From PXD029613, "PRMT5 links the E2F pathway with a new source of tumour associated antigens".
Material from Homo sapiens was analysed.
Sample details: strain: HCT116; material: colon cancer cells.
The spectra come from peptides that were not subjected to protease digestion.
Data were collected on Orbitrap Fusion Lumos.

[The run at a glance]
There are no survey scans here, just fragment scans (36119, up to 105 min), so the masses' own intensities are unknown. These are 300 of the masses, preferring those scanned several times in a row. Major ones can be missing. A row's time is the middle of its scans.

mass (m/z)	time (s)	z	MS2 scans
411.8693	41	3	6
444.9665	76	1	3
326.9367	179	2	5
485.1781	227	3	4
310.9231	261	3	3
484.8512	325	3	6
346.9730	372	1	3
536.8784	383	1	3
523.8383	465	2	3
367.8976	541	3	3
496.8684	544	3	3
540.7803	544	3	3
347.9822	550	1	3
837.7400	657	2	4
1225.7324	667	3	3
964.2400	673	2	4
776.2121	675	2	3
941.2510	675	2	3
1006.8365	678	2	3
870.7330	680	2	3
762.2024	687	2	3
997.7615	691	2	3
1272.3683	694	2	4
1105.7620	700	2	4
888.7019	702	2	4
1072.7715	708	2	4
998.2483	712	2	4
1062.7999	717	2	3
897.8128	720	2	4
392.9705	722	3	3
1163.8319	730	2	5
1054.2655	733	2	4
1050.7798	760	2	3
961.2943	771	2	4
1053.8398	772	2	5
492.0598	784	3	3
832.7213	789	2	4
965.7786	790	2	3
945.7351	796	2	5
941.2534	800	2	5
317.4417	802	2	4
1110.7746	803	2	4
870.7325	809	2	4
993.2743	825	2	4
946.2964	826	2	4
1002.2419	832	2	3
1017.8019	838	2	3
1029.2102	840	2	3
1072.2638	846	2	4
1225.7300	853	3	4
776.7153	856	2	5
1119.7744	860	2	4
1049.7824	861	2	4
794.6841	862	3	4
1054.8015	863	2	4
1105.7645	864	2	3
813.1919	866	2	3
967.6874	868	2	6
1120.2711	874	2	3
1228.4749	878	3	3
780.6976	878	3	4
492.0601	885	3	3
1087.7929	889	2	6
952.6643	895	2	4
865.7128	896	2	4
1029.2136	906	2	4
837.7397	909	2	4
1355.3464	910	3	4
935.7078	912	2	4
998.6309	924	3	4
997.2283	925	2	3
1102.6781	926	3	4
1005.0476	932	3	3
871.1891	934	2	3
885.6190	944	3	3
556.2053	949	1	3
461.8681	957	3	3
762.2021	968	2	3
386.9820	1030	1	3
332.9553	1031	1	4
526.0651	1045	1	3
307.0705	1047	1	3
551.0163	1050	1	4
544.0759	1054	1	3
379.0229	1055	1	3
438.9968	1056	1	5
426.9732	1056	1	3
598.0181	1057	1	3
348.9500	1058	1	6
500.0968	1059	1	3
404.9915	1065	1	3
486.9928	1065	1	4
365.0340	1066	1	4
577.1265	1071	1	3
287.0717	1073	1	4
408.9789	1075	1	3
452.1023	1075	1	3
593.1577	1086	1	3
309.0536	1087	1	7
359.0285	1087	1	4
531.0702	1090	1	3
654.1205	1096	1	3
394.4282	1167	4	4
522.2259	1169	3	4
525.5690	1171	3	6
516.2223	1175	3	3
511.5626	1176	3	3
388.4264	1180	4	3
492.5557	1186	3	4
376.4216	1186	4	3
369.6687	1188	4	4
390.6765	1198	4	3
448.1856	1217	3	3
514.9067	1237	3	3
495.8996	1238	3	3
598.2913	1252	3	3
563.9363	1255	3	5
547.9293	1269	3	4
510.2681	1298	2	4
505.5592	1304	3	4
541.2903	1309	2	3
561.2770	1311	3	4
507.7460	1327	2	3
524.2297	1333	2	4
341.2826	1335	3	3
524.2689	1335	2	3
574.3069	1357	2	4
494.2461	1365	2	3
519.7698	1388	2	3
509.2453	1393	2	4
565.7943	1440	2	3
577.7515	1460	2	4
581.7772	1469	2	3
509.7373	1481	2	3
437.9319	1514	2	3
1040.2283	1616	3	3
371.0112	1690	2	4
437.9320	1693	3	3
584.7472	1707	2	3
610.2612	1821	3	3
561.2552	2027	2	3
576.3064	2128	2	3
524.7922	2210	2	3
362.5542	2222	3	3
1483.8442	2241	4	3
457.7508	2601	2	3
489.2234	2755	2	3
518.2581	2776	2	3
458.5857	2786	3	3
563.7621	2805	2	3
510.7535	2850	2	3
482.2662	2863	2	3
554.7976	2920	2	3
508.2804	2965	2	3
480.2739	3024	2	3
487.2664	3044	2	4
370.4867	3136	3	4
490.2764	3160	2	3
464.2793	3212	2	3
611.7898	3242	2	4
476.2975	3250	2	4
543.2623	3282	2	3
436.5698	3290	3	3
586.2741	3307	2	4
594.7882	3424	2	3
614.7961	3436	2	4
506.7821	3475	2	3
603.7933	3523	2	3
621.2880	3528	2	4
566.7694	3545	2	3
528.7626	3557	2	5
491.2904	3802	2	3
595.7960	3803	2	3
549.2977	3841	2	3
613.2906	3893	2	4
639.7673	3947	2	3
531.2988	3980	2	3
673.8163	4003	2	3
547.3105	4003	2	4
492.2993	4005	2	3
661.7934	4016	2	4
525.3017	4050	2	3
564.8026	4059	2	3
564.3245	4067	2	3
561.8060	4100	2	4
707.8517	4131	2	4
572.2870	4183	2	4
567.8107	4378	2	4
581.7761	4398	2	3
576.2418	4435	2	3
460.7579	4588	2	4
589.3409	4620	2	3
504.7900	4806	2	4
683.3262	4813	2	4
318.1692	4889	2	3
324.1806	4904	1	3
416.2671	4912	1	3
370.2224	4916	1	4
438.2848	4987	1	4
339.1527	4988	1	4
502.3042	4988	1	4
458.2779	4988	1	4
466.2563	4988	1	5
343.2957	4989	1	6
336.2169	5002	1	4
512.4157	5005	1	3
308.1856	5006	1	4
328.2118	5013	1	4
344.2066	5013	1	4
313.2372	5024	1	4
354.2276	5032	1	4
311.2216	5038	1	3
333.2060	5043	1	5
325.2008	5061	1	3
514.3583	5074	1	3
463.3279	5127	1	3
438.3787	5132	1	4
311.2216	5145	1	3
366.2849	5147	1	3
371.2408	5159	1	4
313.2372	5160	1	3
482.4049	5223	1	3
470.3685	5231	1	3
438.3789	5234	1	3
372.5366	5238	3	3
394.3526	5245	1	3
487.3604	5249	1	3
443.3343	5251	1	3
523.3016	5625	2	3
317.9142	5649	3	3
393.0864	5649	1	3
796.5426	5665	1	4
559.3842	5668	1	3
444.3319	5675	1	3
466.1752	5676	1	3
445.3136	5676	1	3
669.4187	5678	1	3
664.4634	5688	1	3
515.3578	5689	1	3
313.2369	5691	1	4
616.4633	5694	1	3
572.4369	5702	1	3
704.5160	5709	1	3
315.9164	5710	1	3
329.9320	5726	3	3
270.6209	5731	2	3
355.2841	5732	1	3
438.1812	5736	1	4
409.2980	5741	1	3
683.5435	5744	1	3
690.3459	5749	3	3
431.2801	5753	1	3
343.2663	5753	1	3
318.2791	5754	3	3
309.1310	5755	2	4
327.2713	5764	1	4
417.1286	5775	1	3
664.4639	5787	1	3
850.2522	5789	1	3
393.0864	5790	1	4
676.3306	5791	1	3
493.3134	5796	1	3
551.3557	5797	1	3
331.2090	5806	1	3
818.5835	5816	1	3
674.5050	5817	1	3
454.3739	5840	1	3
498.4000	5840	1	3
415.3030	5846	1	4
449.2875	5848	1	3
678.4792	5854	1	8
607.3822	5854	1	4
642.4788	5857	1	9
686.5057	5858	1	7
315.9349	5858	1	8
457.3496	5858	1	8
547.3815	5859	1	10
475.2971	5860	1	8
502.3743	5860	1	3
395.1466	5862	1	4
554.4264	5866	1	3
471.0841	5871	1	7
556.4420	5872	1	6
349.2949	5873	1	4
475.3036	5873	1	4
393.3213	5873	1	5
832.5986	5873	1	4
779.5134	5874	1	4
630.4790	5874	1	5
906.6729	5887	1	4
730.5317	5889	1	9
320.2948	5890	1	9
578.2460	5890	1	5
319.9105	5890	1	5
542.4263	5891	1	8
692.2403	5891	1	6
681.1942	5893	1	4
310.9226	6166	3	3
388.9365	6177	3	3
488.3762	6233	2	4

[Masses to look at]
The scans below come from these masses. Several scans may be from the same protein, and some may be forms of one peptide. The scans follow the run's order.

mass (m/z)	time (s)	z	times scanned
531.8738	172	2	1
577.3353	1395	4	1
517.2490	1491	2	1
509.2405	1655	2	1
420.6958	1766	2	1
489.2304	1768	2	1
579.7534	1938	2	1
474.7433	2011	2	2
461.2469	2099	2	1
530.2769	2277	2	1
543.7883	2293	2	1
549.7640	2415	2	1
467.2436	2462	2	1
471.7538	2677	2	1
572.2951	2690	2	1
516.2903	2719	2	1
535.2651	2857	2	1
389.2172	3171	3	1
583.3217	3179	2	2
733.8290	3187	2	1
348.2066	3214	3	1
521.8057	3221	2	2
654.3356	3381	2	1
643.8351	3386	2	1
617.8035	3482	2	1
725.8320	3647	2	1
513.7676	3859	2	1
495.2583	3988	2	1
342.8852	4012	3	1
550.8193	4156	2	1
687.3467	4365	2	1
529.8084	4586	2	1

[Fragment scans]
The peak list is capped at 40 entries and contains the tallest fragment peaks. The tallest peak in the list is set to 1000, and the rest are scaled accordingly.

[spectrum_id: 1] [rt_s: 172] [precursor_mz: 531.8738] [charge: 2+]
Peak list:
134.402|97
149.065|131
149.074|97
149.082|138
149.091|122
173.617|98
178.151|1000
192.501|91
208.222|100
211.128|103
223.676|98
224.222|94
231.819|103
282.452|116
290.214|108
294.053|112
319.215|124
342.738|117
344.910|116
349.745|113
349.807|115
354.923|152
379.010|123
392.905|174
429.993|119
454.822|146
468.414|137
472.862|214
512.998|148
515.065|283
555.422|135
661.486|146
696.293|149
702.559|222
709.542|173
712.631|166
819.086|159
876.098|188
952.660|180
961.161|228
Peptide call: unknown

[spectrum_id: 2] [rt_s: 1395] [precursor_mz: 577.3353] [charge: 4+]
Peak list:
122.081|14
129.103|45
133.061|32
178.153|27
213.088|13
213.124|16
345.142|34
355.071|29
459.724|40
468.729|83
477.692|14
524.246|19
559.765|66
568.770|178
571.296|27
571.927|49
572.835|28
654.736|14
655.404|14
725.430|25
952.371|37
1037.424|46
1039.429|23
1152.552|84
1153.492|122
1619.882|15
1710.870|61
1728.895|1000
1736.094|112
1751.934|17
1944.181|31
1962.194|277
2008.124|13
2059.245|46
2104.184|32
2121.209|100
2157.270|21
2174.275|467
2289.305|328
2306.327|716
Peptide call: GKLKKPKNKDKDKKVPEPDN (prob. 0.90)
Protein: DNA topoisomerase 1 (TOP1, P11387)
Interpreted peaks: 2306.327 = parent, 2174.275 = b19, 1962.194 = b17, 1736.094 = b15, 2121.209 = y18, 2059.245 = b18, 345.142 = y3, 2104.184 = y18-NH3, 133.061 = y1, 1944.181 = b17-H2O, 572.835 = parent-H2O⁴⁺, 725.430 = b19³⁺, 1751.934 = y15, 654.736 = b17³⁺, 2008.124 = y17

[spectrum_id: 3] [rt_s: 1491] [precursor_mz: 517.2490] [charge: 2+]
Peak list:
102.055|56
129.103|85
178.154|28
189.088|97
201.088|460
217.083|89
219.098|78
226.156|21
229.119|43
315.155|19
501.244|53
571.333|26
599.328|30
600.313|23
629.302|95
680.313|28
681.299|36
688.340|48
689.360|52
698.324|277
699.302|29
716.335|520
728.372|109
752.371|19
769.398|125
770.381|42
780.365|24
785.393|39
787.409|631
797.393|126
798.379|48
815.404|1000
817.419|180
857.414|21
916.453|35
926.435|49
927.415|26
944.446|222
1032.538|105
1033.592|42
Peptide call: SEQRQSVEA (prob. 0.99)
Protein: DDB1- and CUL4-associated factor 6 (DCAF6, Q58WW2)
Interpreted peaks: 815.404 = b7, 787.409 = a7, 716.335 = b6, 201.088 = y2-H2O, 698.324 = b6-H2O, 944.446 = b8, 817.419 = y7, 797.393 = b7-H2O, 189.088 = a2, 629.302 = b5, 217.083 = b2, 219.098 = y2, 102.055 = imm E, 501.244 = b4, 689.360 = y6, 926.435 = b8-H2O, 798.379 = b7-NH3, 688.340 = a6, 229.119 = int. VE, 916.453 = a8, 699.302 = b6-NH3, 927.415 = b8-NH3, 315.155 = b5²⁺

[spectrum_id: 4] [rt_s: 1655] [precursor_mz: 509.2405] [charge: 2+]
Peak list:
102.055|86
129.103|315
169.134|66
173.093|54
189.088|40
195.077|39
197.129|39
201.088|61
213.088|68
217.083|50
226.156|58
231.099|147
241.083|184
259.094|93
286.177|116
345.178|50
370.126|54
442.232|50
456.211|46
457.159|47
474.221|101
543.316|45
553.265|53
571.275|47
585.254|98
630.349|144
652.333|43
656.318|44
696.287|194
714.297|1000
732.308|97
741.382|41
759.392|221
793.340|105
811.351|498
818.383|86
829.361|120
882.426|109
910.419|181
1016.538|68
Peptide call: EEESKEPVA (prob. 0.99)
Protein: Methylosome subunit pICln (CLNS1A, P54105)
Interpreted peaks: 714.297 = b6-H2O, 811.351 = b7-H2O, 759.392 = y7, 241.083 = b2-H2O, 910.419 = b8-H2O, 231.099 = a2, 630.349 = y6, 829.361 = b7, 286.177 = y3, 474.221 = int. EESK, 585.254 = b5-H2O, 732.308 = b6, 259.094 = b2, 102.055 = a1, 169.134 = int. PV-CO, 370.126 = b3-H2O, 217.083 = int. ES, 345.178 = int. ESK, 442.232 = int. SKEP, 457.159 = b4-H2O, 543.316 = y5, 741.382 = y7-H2O, 189.088 = int. ES-CO, 197.129 = int. PV

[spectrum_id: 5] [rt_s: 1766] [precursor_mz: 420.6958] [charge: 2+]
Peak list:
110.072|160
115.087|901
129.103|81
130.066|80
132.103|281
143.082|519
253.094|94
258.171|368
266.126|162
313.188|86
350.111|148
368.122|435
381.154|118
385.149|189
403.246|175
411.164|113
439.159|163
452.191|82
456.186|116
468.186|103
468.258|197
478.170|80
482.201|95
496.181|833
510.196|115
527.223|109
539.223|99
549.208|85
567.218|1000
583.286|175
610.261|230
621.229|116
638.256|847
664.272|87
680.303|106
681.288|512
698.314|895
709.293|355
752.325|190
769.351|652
Peptide call: AADDHQAL (prob. 0.99)
Protein: DDB1- and CUL4-associated factor 7 (DCAF7, P61962)
Interpreted peaks: 115.087 = a2, 698.314 = y6, 638.256 = b6, 496.181 = int. DDHQ, 769.351 = y7, 143.082 = b2, 681.288 = y6-NH3, 368.122 = int. DDH, 709.293 = b7, 132.103 = y1, 610.261 = a6, 468.258 = y4, 752.325 = y7-NH3, 583.286 = y5, 439.159 = int. ADDH, 266.126 = int. HQ, 110.072 = imm H, 381.154 = int. DHQ, 621.229 = b6-NH3, 510.196 = b5, 680.303 = y6-H2O, 482.201 = a5, 253.094 = int. DH, 313.188 = y3-H2O, 452.191 = int. DHQA

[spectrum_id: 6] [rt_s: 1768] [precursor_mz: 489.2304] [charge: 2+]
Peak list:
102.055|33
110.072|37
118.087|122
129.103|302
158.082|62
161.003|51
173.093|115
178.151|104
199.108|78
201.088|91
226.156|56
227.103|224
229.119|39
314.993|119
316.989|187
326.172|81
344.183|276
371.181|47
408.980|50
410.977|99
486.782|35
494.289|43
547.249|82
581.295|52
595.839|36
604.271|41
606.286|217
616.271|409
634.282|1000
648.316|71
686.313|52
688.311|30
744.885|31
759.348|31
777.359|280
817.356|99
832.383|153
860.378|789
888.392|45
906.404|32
Peptide call: RSDTSSPEV (prob. 0.90)
Protein: Serine/arginine repetitive matrix protein 2 (SRRM2, Q9UQ35)
Interpreted peaks: 634.282 = b6, 860.378 = b8, 616.271 = b6-H2O, 344.183 = y3, 227.103 = int. PE, 606.286 = a6, 832.383 = a8, 118.087 = y1, 547.249 = b5, 326.172 = y3-H2O, 199.108 = int. PE-CO, 229.119 = y2-H2O, 102.055 = imm E

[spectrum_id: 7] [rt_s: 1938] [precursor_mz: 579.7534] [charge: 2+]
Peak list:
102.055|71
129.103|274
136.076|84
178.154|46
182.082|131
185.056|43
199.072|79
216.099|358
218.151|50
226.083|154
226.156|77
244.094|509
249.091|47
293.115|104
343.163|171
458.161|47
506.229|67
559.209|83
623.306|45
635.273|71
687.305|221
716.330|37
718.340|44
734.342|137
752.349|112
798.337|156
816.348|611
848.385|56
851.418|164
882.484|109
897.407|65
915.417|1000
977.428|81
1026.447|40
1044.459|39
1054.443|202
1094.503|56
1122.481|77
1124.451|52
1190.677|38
Peptide call: NEVEKTM[+15.9949]EY (prob. 0.99)
Protein: Radial spoke head protein 3 homolog (RSPH3, Q86UC2)
Interpreted peaks: 915.417 = y7, 816.348 = y6, 244.094 = b2, 216.099 = a2, 687.305 = y5, 343.163 = b3, 851.418 = y7-CH4SO, 798.337 = y6-H2O, 226.083 = b2-H2O, 182.082 = y1, 752.349 = y6-CH4SO, 293.115 = y2-H2O, 136.076 = imm Y, 559.209 = y4, 977.428 = b8, 102.055 = imm E, 506.229 = int. EKTM[+15.9949], 897.407 = y7-H2O, 848.385 = b7, 458.161 = y3, 249.091 = int. TM[+15.9949], 623.306 = y5-CH4SO, 1026.447 = y8-H2O, 1044.459 = y8

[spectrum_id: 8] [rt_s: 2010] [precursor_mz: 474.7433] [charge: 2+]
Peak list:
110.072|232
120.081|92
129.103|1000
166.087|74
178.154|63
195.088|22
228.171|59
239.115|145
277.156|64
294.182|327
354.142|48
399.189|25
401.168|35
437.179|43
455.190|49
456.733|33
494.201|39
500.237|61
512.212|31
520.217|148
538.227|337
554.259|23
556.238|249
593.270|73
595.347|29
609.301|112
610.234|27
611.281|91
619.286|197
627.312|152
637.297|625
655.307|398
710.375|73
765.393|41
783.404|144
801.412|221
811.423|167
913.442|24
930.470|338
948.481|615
Peptide call: HTDTTVKF (prob. 0.99)
Protein: DNA topoisomerase 2-beta (TOP2B, Q02880) (or a close relative)
Interpreted peaks: 637.297 = b6-H2O, 948.481 = parent, 655.307 = b6, 538.227 = b5-H2O, 294.182 = y2, 556.238 = b5, 110.072 = imm H, 811.423 = y7, 627.312 = a6, 239.115 = b2, 783.404 = b7, 120.081 = imm F, 166.087 = y1, 710.375 = y6, 277.156 = y2-NH3, 228.171 = int. VK, 455.190 = b4, 354.142 = b3, 437.179 = b4-H2O, 765.393 = b7-H2O, 595.347 = y5

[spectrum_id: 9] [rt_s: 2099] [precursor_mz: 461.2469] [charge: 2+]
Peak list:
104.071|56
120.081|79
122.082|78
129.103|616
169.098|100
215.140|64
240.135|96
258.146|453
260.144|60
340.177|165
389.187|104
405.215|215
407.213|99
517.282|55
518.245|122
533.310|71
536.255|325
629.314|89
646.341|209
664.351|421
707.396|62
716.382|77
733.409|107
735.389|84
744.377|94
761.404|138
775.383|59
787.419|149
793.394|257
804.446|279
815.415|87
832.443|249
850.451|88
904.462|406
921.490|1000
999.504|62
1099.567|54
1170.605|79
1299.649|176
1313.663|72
Peptide call: KEMKFPAA (prob. 0.99)
Protein: Probable ATP-dependent RNA helicase DDX41 (DDX41, Q9UJV9)
Interpreted peaks: 921.490 = parent, 258.146 = b2, 664.351 = b5, 536.255 = int. EMKF, 804.446 = a7, 793.394 = y7, 832.443 = b7, 405.215 = y4, 646.341 = b5-H2O, 761.404 = b6, 733.409 = a6, 389.187 = b3, 407.213 = int. MKF, 240.135 = b2-H2O, 744.377 = b6-NH3, 815.415 = b7-NH3, 120.081 = imm F, 533.310 = y5, 775.383 = y7-H2O, 517.282 = b4

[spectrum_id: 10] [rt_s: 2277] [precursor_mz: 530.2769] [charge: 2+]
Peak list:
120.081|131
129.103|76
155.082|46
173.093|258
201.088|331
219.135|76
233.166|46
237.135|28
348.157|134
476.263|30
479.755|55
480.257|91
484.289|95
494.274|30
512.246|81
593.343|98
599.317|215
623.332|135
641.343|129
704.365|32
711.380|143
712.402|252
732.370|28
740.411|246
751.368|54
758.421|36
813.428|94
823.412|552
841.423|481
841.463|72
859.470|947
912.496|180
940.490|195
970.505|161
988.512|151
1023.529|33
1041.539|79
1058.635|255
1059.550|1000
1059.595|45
Peptide call: AEFLDKHVT (prob. 0.99)
Protein: Squalene synthase (FDFT1, P37268)
Interpreted peaks: 1059.550 = parent, 859.470 = y7, 823.412 = b7-H2O, 841.423 = b7, 201.088 = b2, 173.093 = a2, 712.402 = y6, 599.317 = y5, 940.490 = b8, 912.496 = a8, 970.505 = y8-H2O, 988.512 = y8, 348.157 = b3, 120.081 = imm F, 484.289 = y4, 813.428 = a7, 480.257 = int. DKHV, 219.135 = y2, 841.463 = y7-H2O, 704.365 = b6, 494.274 = int. LDKH, 237.135 = int. HV

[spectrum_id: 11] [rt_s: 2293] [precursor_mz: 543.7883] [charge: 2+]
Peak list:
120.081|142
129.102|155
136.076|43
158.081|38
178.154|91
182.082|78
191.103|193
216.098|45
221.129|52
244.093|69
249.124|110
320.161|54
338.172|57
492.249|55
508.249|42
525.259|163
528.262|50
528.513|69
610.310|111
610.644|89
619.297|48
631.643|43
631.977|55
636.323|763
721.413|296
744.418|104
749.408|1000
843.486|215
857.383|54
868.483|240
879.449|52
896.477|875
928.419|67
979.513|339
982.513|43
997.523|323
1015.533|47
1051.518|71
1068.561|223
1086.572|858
Peptide call: NEVRHIFTA (prob. 0.99)
Protein: EF-hand calcium-binding domain-containing protein 11 (EFCAB11, Q9BUY7)
Interpreted peaks: 749.408 = b6, 896.477 = b7, 1086.572 = parent, 636.323 = b5, 979.513 = b8-H2O, 997.523 = b8, 721.413 = a6, 868.483 = a7, 843.486 = y7, 191.103 = y2, 120.081 = imm F, 249.124 = int. FT, 744.418 = y6, 244.093 = b2, 338.172 = y3, 320.161 = y3-H2O, 879.449 = b7-NH3, 221.129 = int. FT-CO, 619.297 = b5-NH3, 216.098 = a2

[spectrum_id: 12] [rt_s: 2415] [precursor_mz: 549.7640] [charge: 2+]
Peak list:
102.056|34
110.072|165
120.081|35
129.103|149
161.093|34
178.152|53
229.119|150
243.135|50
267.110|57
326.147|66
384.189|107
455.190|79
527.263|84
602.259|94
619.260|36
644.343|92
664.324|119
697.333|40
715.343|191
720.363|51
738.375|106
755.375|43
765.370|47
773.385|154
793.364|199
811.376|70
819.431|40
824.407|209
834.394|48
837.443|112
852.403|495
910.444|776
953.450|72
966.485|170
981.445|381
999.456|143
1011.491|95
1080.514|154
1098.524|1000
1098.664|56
Peptide call: STHEFLHEV (prob. 0.99)
Protein: Vacuolar protein sorting-associated protein 16 homolog (VPS16, Q9H269)
Interpreted peaks: 1098.524 = parent, 910.444 = y7, 852.403 = b7, 981.445 = b8, 824.407 = a7, 715.343 = b6, 110.072 = imm H, 773.385 = y6, 229.119 = y2-H2O, 384.189 = y3, 1011.491 = y8, 602.259 = b5, 644.343 = y5, 527.263 = int. HEFL, 455.190 = b4, 953.450 = a8, 326.147 = b3, 267.110 = int. HE, 834.394 = b7-H2O, 755.375 = y6-H2O, 697.333 = b6-H2O, 120.081 = imm F, 161.093 = a2, 102.056 = imm E

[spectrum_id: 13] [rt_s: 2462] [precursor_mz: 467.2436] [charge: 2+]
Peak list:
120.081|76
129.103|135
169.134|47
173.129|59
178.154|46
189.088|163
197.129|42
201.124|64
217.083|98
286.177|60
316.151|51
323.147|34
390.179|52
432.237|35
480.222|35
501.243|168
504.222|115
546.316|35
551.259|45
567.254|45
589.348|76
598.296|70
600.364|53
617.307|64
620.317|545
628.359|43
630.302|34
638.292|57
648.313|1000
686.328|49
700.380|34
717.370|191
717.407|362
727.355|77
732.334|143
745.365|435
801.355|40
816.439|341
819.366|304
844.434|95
Peptide call: SEQRFPVA (prob. 0.99)
Protein: Telomere-associated protein RIF1 (RIF1, Q5UIP0)
Interpreted peaks: 648.313 = b5, 620.317 = a5, 745.365 = b6, 717.407 = y6, 816.439 = a7, 717.370 = a6, 501.243 = b4, 189.088 = a2, 217.083 = b2, 844.434 = b7, 727.355 = b6-H2O, 120.081 = imm F, 589.348 = y5, 286.177 = y3, 169.134 = int. PV-CO, 197.129 = int. PV, 432.237 = int. QRF, 630.302 = b5-H2O, 700.380 = y6-NH3

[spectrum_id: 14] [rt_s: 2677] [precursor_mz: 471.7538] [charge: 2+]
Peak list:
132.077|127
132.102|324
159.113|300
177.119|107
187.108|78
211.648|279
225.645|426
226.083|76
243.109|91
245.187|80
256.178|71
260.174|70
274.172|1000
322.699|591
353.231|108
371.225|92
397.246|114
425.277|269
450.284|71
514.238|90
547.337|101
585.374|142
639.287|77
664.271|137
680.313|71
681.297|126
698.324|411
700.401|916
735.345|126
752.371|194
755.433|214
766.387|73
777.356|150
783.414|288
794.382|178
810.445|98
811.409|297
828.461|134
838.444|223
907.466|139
Peptide call: NQDRPSLL (prob. 0.99)
Protein: Ceramide synthase 2 (CERS2, Q96G23)
Interpreted peaks: 700.401 = y6, 698.324 = b6, 132.102 = y1, 811.409 = b7, 783.414 = a7, 794.382 = b7-NH3, 585.374 = y5, 828.461 = y7, 681.297 = b6-NH3, 810.445 = y7-H2O, 243.109 = b2, 514.238 = b4, 245.187 = y2, 226.083 = b2-NH3, 680.313 = b6-H2O
Likely co-fragmented peptide: RVPPPPPIA (2+), giving 256.178 = b2, 353.231 = b3, 397.246 = y4, 450.284 = b4, 547.337 = b5

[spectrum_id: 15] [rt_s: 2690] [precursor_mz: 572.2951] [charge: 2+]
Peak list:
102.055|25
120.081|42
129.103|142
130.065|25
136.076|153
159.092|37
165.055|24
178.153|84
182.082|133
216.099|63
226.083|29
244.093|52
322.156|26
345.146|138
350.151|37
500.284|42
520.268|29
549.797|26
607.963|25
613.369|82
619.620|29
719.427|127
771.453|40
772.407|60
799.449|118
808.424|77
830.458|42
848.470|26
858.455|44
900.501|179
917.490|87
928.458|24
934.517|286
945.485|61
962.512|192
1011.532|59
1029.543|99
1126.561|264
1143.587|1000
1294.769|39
Peptide call: NEKKIWYY (prob. 0.99)
Protein: Nucleosome-remodeling factor subunit BPTF (BPTF, Q12830)
Interpreted peaks: 1143.587 = parent, 934.517 = a7, 962.512 = b7, 900.501 = y6, 136.076 = imm Y, 345.146 = y2, 182.082 = y1, 799.449 = b6, 1029.543 = y7, 613.369 = b5, 216.099 = a2, 945.485 = b7-NH3, 772.407 = y5, 1011.532 = y7-H2O, 244.093 = b2, 500.284 = b4, 771.453 = a6, 159.092 = imm W, 226.083 = b2-H2O, 102.055 = imm E

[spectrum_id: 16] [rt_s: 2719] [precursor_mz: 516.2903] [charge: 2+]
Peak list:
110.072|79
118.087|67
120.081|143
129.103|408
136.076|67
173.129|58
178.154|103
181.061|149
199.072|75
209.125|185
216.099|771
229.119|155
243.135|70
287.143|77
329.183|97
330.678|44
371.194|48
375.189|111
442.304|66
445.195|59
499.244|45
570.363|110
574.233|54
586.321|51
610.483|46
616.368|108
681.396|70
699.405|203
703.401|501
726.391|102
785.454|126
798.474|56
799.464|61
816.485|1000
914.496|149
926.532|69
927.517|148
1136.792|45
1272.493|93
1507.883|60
Peptide call: SQLSKLQEV (prob. 0.99)
Protein: Tubulin-specific chaperone E (TBCE, Q15813)
Interpreted peaks: 816.485 = y7, 216.099 = b2, 703.401 = y6, 229.119 = y2-H2O, 914.496 = b8, 927.517 = y8-NH3, 785.454 = b7, 375.189 = y3, 616.368 = y5, 329.183 = b3, 199.072 = b2-NH3, 926.532 = y8-H2O, 118.087 = y1, 442.304 = int. LSKL, 799.464 = y7-NH3, 798.474 = y7-H2O, 371.194 = int. LQE

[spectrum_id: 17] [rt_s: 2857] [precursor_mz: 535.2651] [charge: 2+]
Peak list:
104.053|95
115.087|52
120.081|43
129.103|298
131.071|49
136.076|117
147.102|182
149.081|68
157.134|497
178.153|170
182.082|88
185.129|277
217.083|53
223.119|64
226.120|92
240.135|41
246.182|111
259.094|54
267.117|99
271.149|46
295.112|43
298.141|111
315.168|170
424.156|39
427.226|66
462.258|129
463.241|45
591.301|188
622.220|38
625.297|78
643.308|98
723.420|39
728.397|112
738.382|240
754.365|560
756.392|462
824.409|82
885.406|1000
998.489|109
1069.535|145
Peptide call: ALMYESEKV (prob. 0.99)
Protein: Synaptosomal-associated protein 29 (SNAP29, O95721)
Interpreted peaks: 885.406 = y7, 754.365 = y6, 157.134 = a2, 185.129 = b2, 591.301 = y5, 1069.535 = parent, 462.258 = y4, 136.076 = imm Y, 246.182 = y2, 998.489 = y8, 267.117 = int. MY-CO, 104.053 = imm M, 223.119 = y4-NH3²⁺, 217.083 = int. ES, 295.112 = int. MY, 424.156 = int. MYE

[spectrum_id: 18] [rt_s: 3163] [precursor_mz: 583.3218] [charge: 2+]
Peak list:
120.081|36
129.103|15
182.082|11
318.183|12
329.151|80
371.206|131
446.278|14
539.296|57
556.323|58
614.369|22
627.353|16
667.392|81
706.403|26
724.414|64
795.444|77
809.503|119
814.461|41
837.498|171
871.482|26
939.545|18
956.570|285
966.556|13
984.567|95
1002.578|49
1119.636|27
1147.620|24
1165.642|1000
Peptide call: RVDPAKGLFY (prob. 0.99)
Protein: U5 small nuclear ribonucleoprotein 200 kDa helicase (SNRNP200, O75643)
Interpreted peaks: 1165.642 = parent, 956.570 = a9, 837.498 = b8, 371.206 = b3, 809.503 = a8, 984.567 = b9, 667.392 = b6, 329.151 = y2, 795.444 = y7, 724.414 = b7, 539.296 = b5, 120.081 = imm F, 706.403 = b7-H2O, 614.369 = int. PAKGLF, 627.353 = y5, 446.278 = int. KGLF, 966.556 = b9-H2O, 318.183 = int. GLF, 182.082 = y1

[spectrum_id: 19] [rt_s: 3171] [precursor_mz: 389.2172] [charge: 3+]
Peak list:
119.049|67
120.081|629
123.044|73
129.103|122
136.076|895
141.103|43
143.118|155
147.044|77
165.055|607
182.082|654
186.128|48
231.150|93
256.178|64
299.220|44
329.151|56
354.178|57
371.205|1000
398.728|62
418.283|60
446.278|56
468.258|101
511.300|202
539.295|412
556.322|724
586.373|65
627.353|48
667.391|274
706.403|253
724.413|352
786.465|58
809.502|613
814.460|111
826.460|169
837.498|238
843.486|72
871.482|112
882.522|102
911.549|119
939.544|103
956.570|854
The same neutral mass as scan 18, at another charge and at about the same time. Shared peaks include scan 18's b3, b5, b6, b7, b8, y1, y2 and y5.
Peptide call: RVDPAKGLFY (prob. 0.99)
Protein: U5 small nuclear ribonucleoprotein 200 kDa helicase (SNRNP200, O75643)
Interpreted peaks: 371.205 = b3, 136.076 = imm Y, 182.082 = y1, 120.081 = b2-NH3²⁺, 809.502 = a8, 539.295 = b5, 724.413 = b7, 667.391 = b6, 706.403 = b7-H2O, 837.498 = b8, 511.300 = a5, 468.258 = b4, 256.178 = b2, 354.178 = b3-NH3, 446.278 = int. KGLF, 329.151 = y2, 627.353 = y5

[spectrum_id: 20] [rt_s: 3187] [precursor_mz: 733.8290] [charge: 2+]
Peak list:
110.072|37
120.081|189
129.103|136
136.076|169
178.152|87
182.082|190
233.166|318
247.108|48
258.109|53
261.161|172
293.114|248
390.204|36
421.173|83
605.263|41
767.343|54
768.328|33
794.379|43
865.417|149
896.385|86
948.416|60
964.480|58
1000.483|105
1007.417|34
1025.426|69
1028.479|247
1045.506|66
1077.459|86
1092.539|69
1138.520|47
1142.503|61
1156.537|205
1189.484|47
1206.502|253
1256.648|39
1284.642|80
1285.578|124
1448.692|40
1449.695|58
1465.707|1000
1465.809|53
Peptide call: FLEEKM[+15.9949]AYQEY (prob. 0.99)
Protein: Microtubule-associated protein 4 (MAP4, P27816)
Interpreted peaks: 233.166 = a2, 1206.502 = y9, 293.114 = y2-H2O, 1028.479 = b8, 1156.537 = b9, 182.082 = y1, 120.081 = imm F, 261.161 = b2, 136.076 = imm Y, 865.417 = b7, 1285.578 = b10, 1000.483 = a8, 1077.459 = y8, 421.173 = y3-H2O, 1092.539 = b9-CH4SO, 1142.503 = y9-CH4SO, 948.416 = y7, 964.480 = b8-CH4SO, 258.109 = int. QE, 1189.484 = y9-NH3, 1138.520 = b9-H2O, 794.379 = b6, 390.204 = b3

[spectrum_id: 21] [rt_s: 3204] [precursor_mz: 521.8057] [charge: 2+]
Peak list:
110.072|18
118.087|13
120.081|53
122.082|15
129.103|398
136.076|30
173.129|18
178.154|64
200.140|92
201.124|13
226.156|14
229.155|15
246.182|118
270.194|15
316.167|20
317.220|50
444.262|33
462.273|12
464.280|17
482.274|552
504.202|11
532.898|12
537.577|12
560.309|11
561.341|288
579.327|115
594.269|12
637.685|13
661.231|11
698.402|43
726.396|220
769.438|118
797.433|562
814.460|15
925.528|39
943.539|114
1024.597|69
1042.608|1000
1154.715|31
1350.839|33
Peptide call: RLPDPFAKV (prob. 0.99)
Protein: E3 ubiquitin-protein ligase SMURF2 (SMURF2, Q9HAU4)
Interpreted peaks: 1042.608 = parent, 797.433 = b7, 482.274 = b4, 561.341 = y5, 726.396 = b6, 246.182 = y2, 769.438 = a7, 579.327 = b5, 200.140 = int. AK, 120.081 = imm F, 317.220 = y3, 698.402 = a6, 925.528 = b8, 444.262 = int. PFAK, 316.167 = int. PFA, 270.194 = b2, 229.155 = y2-NH3, 118.087 = y1

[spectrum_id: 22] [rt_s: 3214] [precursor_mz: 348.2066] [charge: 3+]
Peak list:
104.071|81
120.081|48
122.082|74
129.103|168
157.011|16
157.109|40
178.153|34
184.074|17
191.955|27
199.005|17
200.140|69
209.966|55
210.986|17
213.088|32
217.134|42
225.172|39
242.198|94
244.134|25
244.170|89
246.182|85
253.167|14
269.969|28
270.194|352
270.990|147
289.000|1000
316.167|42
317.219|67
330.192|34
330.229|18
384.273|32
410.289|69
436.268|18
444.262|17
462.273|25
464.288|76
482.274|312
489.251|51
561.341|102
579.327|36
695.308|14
The same neutral mass as scan 21, at another charge and at about the same time. Shared peaks include that scan's b2, b4, b5, y2, y3 and y5.
Peptide call: RLPDPFAKV (prob. 0.99)
Protein: E3 ubiquitin-protein ligase SMURF2 (SMURF2, Q9HAU4)
Interpreted peaks: 270.194 = b2, 482.274 = b4, 561.341 = y5, 242.198 = a2, 246.182 = y2, 464.288 = y4, 317.219 = y3, 120.081 = imm F, 316.167 = int. PFA, 579.327 = b5, 444.262 = int. PFAK, 253.167 = b2-NH3

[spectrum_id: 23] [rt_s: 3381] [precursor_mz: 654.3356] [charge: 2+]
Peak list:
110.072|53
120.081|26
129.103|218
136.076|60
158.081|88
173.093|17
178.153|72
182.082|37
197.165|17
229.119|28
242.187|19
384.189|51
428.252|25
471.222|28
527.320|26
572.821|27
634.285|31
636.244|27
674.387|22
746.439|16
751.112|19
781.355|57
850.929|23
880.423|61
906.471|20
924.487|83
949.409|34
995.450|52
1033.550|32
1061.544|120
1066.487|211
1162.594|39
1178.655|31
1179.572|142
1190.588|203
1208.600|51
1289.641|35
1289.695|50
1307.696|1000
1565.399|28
Peptide call: KLADVFYSHEV (prob. 0.99)
Protein: UDP-glucose:glycoprotein glucosyltransferase 2 (UGGT2, Q9NYU1)
Interpreted peaks: 1066.487 = y9, 1190.588 = b10, 1179.572 = y10, 1061.544 = b9, 924.487 = b8, 880.423 = y7, 136.076 = imm Y, 781.355 = y6, 110.072 = imm H, 995.450 = y8, 384.189 = y3, 1162.594 = a10, 1033.550 = a9, 634.285 = y5, 471.222 = y4, 229.119 = y2-H2O, 527.320 = b5, 120.081 = imm F, 428.252 = b4, 674.387 = b6, 906.471 = b8-H2O, 242.187 = b2

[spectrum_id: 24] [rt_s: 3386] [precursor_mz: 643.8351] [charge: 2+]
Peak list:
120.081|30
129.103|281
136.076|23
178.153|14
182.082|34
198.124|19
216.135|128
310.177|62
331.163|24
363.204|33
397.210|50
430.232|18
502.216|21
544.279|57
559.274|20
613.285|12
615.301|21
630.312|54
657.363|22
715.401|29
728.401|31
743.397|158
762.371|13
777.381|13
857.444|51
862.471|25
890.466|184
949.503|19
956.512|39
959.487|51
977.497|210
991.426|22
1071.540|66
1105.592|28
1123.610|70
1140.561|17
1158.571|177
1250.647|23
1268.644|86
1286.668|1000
Peptide call: KSDVEAIFSKY (prob. 0.99)
Protein: Heterogeneous nuclear ribonucleoprotein C-like 1 (HNRNPCL1, O60812) (or a close relative)
Interpreted peaks: 1286.668 = parent, 977.497 = b9, 890.466 = b8, 1158.571 = y10, 743.397 = b7, 216.135 = b2, 1071.540 = y9, 310.177 = y2, 544.279 = y4, 630.312 = b6, 857.444 = y7, 959.487 = b9-H2O, 397.210 = y3, 956.512 = y8, 182.082 = y1, 363.204 = int. FSK, 728.401 = y6, 120.081 = imm F, 715.401 = a7, 1105.592 = b10, 862.471 = a8, 331.163 = b3, 136.076 = imm Y, 657.363 = y5, 559.274 = b5, 949.503 = a9, 198.124 = b2-H2O, 430.232 = b4, 1140.561 = y10-H2O, 613.285 = b6-NH3

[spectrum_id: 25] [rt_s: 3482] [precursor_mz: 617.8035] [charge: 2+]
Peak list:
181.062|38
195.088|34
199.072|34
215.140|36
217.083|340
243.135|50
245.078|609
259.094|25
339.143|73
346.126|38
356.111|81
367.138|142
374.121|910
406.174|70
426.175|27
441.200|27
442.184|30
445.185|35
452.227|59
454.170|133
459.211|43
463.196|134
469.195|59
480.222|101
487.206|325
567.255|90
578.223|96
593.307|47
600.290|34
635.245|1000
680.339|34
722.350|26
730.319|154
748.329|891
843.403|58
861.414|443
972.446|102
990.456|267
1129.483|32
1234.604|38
Peptide call: unassigned
Some peaks fit a peptide that may have been co-isolated: DEELLGDGHSY (2+), giving 245.078 = b2, 374.121 = b3, 406.174 = y3, 463.196 = y4, 487.206 = b4, 578.223 = y5, 600.290 = b5, 635.245 = y6, 748.329 = y7, 861.414 = y8, 990.456 = y9

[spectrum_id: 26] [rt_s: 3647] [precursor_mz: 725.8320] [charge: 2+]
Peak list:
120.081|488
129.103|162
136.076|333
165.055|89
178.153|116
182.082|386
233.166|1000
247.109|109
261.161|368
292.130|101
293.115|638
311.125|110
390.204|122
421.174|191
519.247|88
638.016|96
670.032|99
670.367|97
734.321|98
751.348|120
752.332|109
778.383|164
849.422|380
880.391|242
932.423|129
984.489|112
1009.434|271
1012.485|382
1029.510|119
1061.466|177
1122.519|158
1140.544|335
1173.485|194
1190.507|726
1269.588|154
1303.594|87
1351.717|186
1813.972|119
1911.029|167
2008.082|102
Against scan 20, this peptide measures about 15.99 Da lighter. The peaks in common include scan 20's b2, b3 and y1. Moved by the same mass: scan 20's b6 to 778.383, b7 to 849.422, b8 to 1012.485, b9 to 1140.544, b10 to 1269.588.
Peptide call: FLEEKMAYQEY (prob. 0.99)
Protein: Microtubule-associated protein 4 (MAP4, P27816)
Interpreted peaks: 233.166 = a2, 1190.507 = y9, 293.115 = y2-H2O, 120.081 = imm F, 182.082 = y1, 1012.485 = b8, 849.422 = b7, 261.161 = b2, 1140.544 = b9, 136.076 = imm Y, 1173.485 = y9-NH3, 421.174 = y3-H2O, 1061.466 = y8, 778.383 = b6, 1269.588 = b10, 932.423 = y7, 390.204 = b3, 984.489 = a8, 311.125 = y2, 292.130 = int. YQ, 519.247 = b4, 1303.594 = y10

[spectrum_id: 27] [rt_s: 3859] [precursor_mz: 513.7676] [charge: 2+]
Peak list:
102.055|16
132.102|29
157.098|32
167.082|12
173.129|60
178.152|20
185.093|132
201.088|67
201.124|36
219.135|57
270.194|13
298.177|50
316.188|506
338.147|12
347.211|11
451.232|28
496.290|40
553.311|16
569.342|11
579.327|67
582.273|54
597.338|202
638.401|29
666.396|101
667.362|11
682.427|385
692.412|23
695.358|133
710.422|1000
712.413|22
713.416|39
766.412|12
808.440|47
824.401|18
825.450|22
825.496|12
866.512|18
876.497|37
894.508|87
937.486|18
Peptide call: AEHLMLLEA (prob. 0.90)
Protein: DDB1- and CUL4-associated factor 6 (DCAF6, Q58WW2)
Interpreted peaks: 695.358 = b6, 201.088 = b2, 582.273 = b5, 808.440 = b7, 451.232 = b4, 937.486 = b8, 102.055 = imm E, 338.147 = b3, 667.362 = a6

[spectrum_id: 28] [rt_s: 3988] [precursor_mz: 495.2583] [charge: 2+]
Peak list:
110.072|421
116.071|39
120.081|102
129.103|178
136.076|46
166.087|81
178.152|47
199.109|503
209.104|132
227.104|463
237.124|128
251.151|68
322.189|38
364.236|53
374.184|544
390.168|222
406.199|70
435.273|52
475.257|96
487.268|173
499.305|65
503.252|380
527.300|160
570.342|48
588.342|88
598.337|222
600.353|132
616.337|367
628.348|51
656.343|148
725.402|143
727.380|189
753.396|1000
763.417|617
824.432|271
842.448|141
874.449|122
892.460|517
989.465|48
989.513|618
Peptide call: PEYLIHAF (prob. 0.99)
Protein: Protein cornichon homolog 1 (CNIH1, O95406)
Interpreted peaks: 753.396 = b6, 989.513 = parent, 763.417 = y6, 374.184 = y3, 892.460 = y7, 199.109 = a2, 227.104 = b2, 110.072 = imm H, 503.252 = b4, 616.337 = b5, 824.432 = b7, 390.168 = b3, 487.268 = y4, 527.300 = int. YLIH, 725.402 = a6, 209.104 = int. HA, 600.353 = y5, 237.124 = y2, 874.449 = y7-H2O, 120.081 = imm F, 475.257 = a4, 588.342 = a5, 166.087 = y1, 406.199 = int. EYL, 251.151 = int. IH, 364.236 = int. LIH, 435.273 = int. LIHA, 136.076 = imm Y, 322.189 = int. IHA

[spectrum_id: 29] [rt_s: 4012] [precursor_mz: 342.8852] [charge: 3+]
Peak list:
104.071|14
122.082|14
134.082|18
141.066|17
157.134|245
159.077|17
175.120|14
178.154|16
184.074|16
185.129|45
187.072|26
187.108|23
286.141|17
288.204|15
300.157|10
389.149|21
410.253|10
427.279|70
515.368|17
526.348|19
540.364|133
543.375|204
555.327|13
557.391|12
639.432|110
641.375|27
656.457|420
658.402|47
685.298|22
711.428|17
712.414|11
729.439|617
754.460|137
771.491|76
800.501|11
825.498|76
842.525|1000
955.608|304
Peptide call: ALADVLRRL (prob. 0.99)
Protein: Echinoderm microtubule-associated protein-like 4 (EML4, Q9HC35)
Interpreted peaks: 842.525 = y7, 656.457 = y5, 955.608 = y8, 157.134 = a2, 754.460 = y6-NH3, 540.364 = y4-NH3, 639.432 = y5-NH3, 825.498 = y7-NH3, 771.491 = y6, 427.279 = y3-NH3, 185.129 = b2, 187.072 = int. AD, 159.077 = int. AD-CO, 286.141 = int. ADV, 288.204 = y2, 557.391 = y4, 300.157 = int. LAD

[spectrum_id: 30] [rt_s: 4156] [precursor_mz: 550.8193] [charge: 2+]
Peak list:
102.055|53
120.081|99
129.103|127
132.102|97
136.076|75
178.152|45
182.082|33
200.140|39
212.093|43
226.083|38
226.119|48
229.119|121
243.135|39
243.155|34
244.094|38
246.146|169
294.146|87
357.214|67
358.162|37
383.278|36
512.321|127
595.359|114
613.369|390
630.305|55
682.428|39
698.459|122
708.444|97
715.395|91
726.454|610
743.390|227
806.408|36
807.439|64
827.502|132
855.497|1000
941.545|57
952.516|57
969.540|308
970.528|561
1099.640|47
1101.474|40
Peptide call: RLLETLENI (prob. 0.99)
Protein: Adhesion G-protein coupled receptor F1 (ADGRF1, Q5T601)
Interpreted peaks: 855.497 = b7, 726.454 = b6, 613.369 = b5, 969.540 = b8, 246.146 = y2, 827.502 = a7, 512.321 = b4, 698.459 = a6, 229.119 = y2-NH3, 595.359 = b5-H2O, 132.102 = y1, 708.444 = b6-H2O, 952.516 = b8-NH3, 941.545 = a8, 102.055 = imm E, 243.135 = int. LE, 244.094 = int. EN, 226.083 = int. EN-H2O, 358.162 = y3-NH3, 383.278 = b3

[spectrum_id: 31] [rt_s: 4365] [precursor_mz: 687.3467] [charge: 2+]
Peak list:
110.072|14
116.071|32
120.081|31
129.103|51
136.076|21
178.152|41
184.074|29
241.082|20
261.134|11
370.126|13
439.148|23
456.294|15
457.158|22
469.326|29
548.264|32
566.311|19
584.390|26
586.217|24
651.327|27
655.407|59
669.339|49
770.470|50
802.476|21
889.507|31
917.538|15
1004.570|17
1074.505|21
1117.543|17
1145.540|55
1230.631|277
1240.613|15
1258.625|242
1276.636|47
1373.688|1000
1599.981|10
Peptide call: [-17.0265]-QEESFWKRALP (prob. 0.99)
Protein: OCIA domain-containing protein 2 (OCIAD2, Q56VL3)
Interpreted peaks: 1373.688 = parent, 1230.631 = a10, 1258.625 = b10, 1145.540 = b9, 770.470 = y6, 116.071 = y1, 120.081 = imm F, 469.326 = int. KRAL, 584.390 = y5, 586.217 = b5-H2O, 439.148 = b4-H2O, 457.158 = b4, 1074.505 = b8, 241.082 = b2, 1117.543 = a9, 1004.570 = y8, 456.294 = y4, 917.538 = y7, 1240.613 = b10-H2O, 370.126 = b3

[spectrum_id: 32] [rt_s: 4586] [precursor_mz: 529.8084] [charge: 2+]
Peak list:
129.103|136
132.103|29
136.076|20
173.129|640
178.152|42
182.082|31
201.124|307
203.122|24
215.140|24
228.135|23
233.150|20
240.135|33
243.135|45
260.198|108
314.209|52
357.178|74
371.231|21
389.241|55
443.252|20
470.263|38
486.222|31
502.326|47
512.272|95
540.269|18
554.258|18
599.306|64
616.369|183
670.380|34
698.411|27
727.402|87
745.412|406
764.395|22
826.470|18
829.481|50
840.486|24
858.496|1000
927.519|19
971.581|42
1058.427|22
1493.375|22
Peptide call: SLLENLEKI (prob. 0.99)
Protein: Heterogeneous nuclear ribonucleoprotein C-like 1 (HNRNPCL1, O60812) (or a close relative)
Interpreted peaks: 858.496 = y7, 173.129 = a2, 745.412 = y6, 201.124 = b2, 616.369 = y5, 260.198 = y2, 727.402 = y6-H2O, 357.178 = int. LEN, 389.241 = y3, 314.209 = b3, 502.326 = y4, 243.135 = int. LE, 971.581 = y8, 470.263 = int. LLEN, 670.380 = b6, 486.222 = int. ENLE, 132.103 = y1, 840.486 = y7-H2O, 215.140 = int. LE-CO, 228.135 = int. NL, 371.231 = y3-H2O, 443.252 = b4, 927.519 = b8, 540.269 = b5-NH3

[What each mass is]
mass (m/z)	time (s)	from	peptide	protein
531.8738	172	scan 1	not assigned	-
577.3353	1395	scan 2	GKLKKPKNKDKDKKVPEPDN	TOP1
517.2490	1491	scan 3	SEQRQSVEA	DCAF6
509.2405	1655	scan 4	EEESKEPVA	CLNS1A
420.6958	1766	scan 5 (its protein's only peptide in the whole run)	AADDHQAL	DCAF7 (rests on one peptide)
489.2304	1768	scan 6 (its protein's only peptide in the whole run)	RSDTSSPEV	SRRM2 (rests on one peptide)
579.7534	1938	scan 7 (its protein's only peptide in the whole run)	NEVEKTM[+15.9949]EY	RSPH3 (rests on one peptide)
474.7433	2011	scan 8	HTDTTVKF	TOP2B (or a close relative)
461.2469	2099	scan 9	KEMKFPAA	DDX41
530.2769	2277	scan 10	AEFLDKHVT	FDFT1
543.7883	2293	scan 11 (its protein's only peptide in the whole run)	NEVRHIFTA	EFCAB11 (rests on one peptide)
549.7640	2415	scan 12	STHEFLHEV	VPS16
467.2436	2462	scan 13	SEQRFPVA	RIF1
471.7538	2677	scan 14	NQDRPSLL	CERS2
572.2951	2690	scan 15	NEKKIWYY	BPTF
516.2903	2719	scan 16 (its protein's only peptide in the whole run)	SQLSKLQEV	TBCE (rests on one peptide)
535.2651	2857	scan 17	ALMYESEKV	SNAP29
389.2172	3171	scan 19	RVDPAKGLFY	SNRNP200
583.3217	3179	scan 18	RVDPAKGLFY	SNRNP200
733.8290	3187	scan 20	FLEEKM[+15.9949]AYQEY	MAP4
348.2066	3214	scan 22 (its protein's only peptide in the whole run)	RLPDPFAKV	SMURF2 (rests on one peptide)
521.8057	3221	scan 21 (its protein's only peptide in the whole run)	RLPDPFAKV	SMURF2 (rests on one peptide)
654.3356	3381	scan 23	KLADVFYSHEV	UGGT2
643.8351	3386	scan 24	KSDVEAIFSKY	HNRNPCL1 (or a close relative)
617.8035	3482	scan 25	not assigned	-
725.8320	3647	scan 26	FLEEKMAYQEY	MAP4
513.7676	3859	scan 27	AEHLMLLEA	DCAF6
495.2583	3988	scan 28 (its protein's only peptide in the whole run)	PEYLIHAF	CNIH1 (rests on one peptide)
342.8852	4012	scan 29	ALADVLRRL	EML4
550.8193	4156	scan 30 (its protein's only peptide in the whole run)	RLLETLENI	ADGRF1 (rests on one peptide)
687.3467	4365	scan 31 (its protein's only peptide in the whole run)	[-17.0265]-QEESFWKRALP	OCIAD2 (rests on one peptide)
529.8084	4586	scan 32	SLLENLEKI	HNRNPCL1 (or a close relative)

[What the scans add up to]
- Scans 3 and 27: 2 peptides of DDB1- and CUL4-associated factor 6 (DCAF6, Q58WW2). These scans cover residues 442-450 and 751-759 of its 860 residues.
- Scans 24 and 32: 2 peptides of Heterogeneous nuclear ribonucleoprotein C-like 1 (HNRNPCL1, O60812). These scans cover residues 30-40 and 196-204 of its 293 residues. Each could also come from a close relative.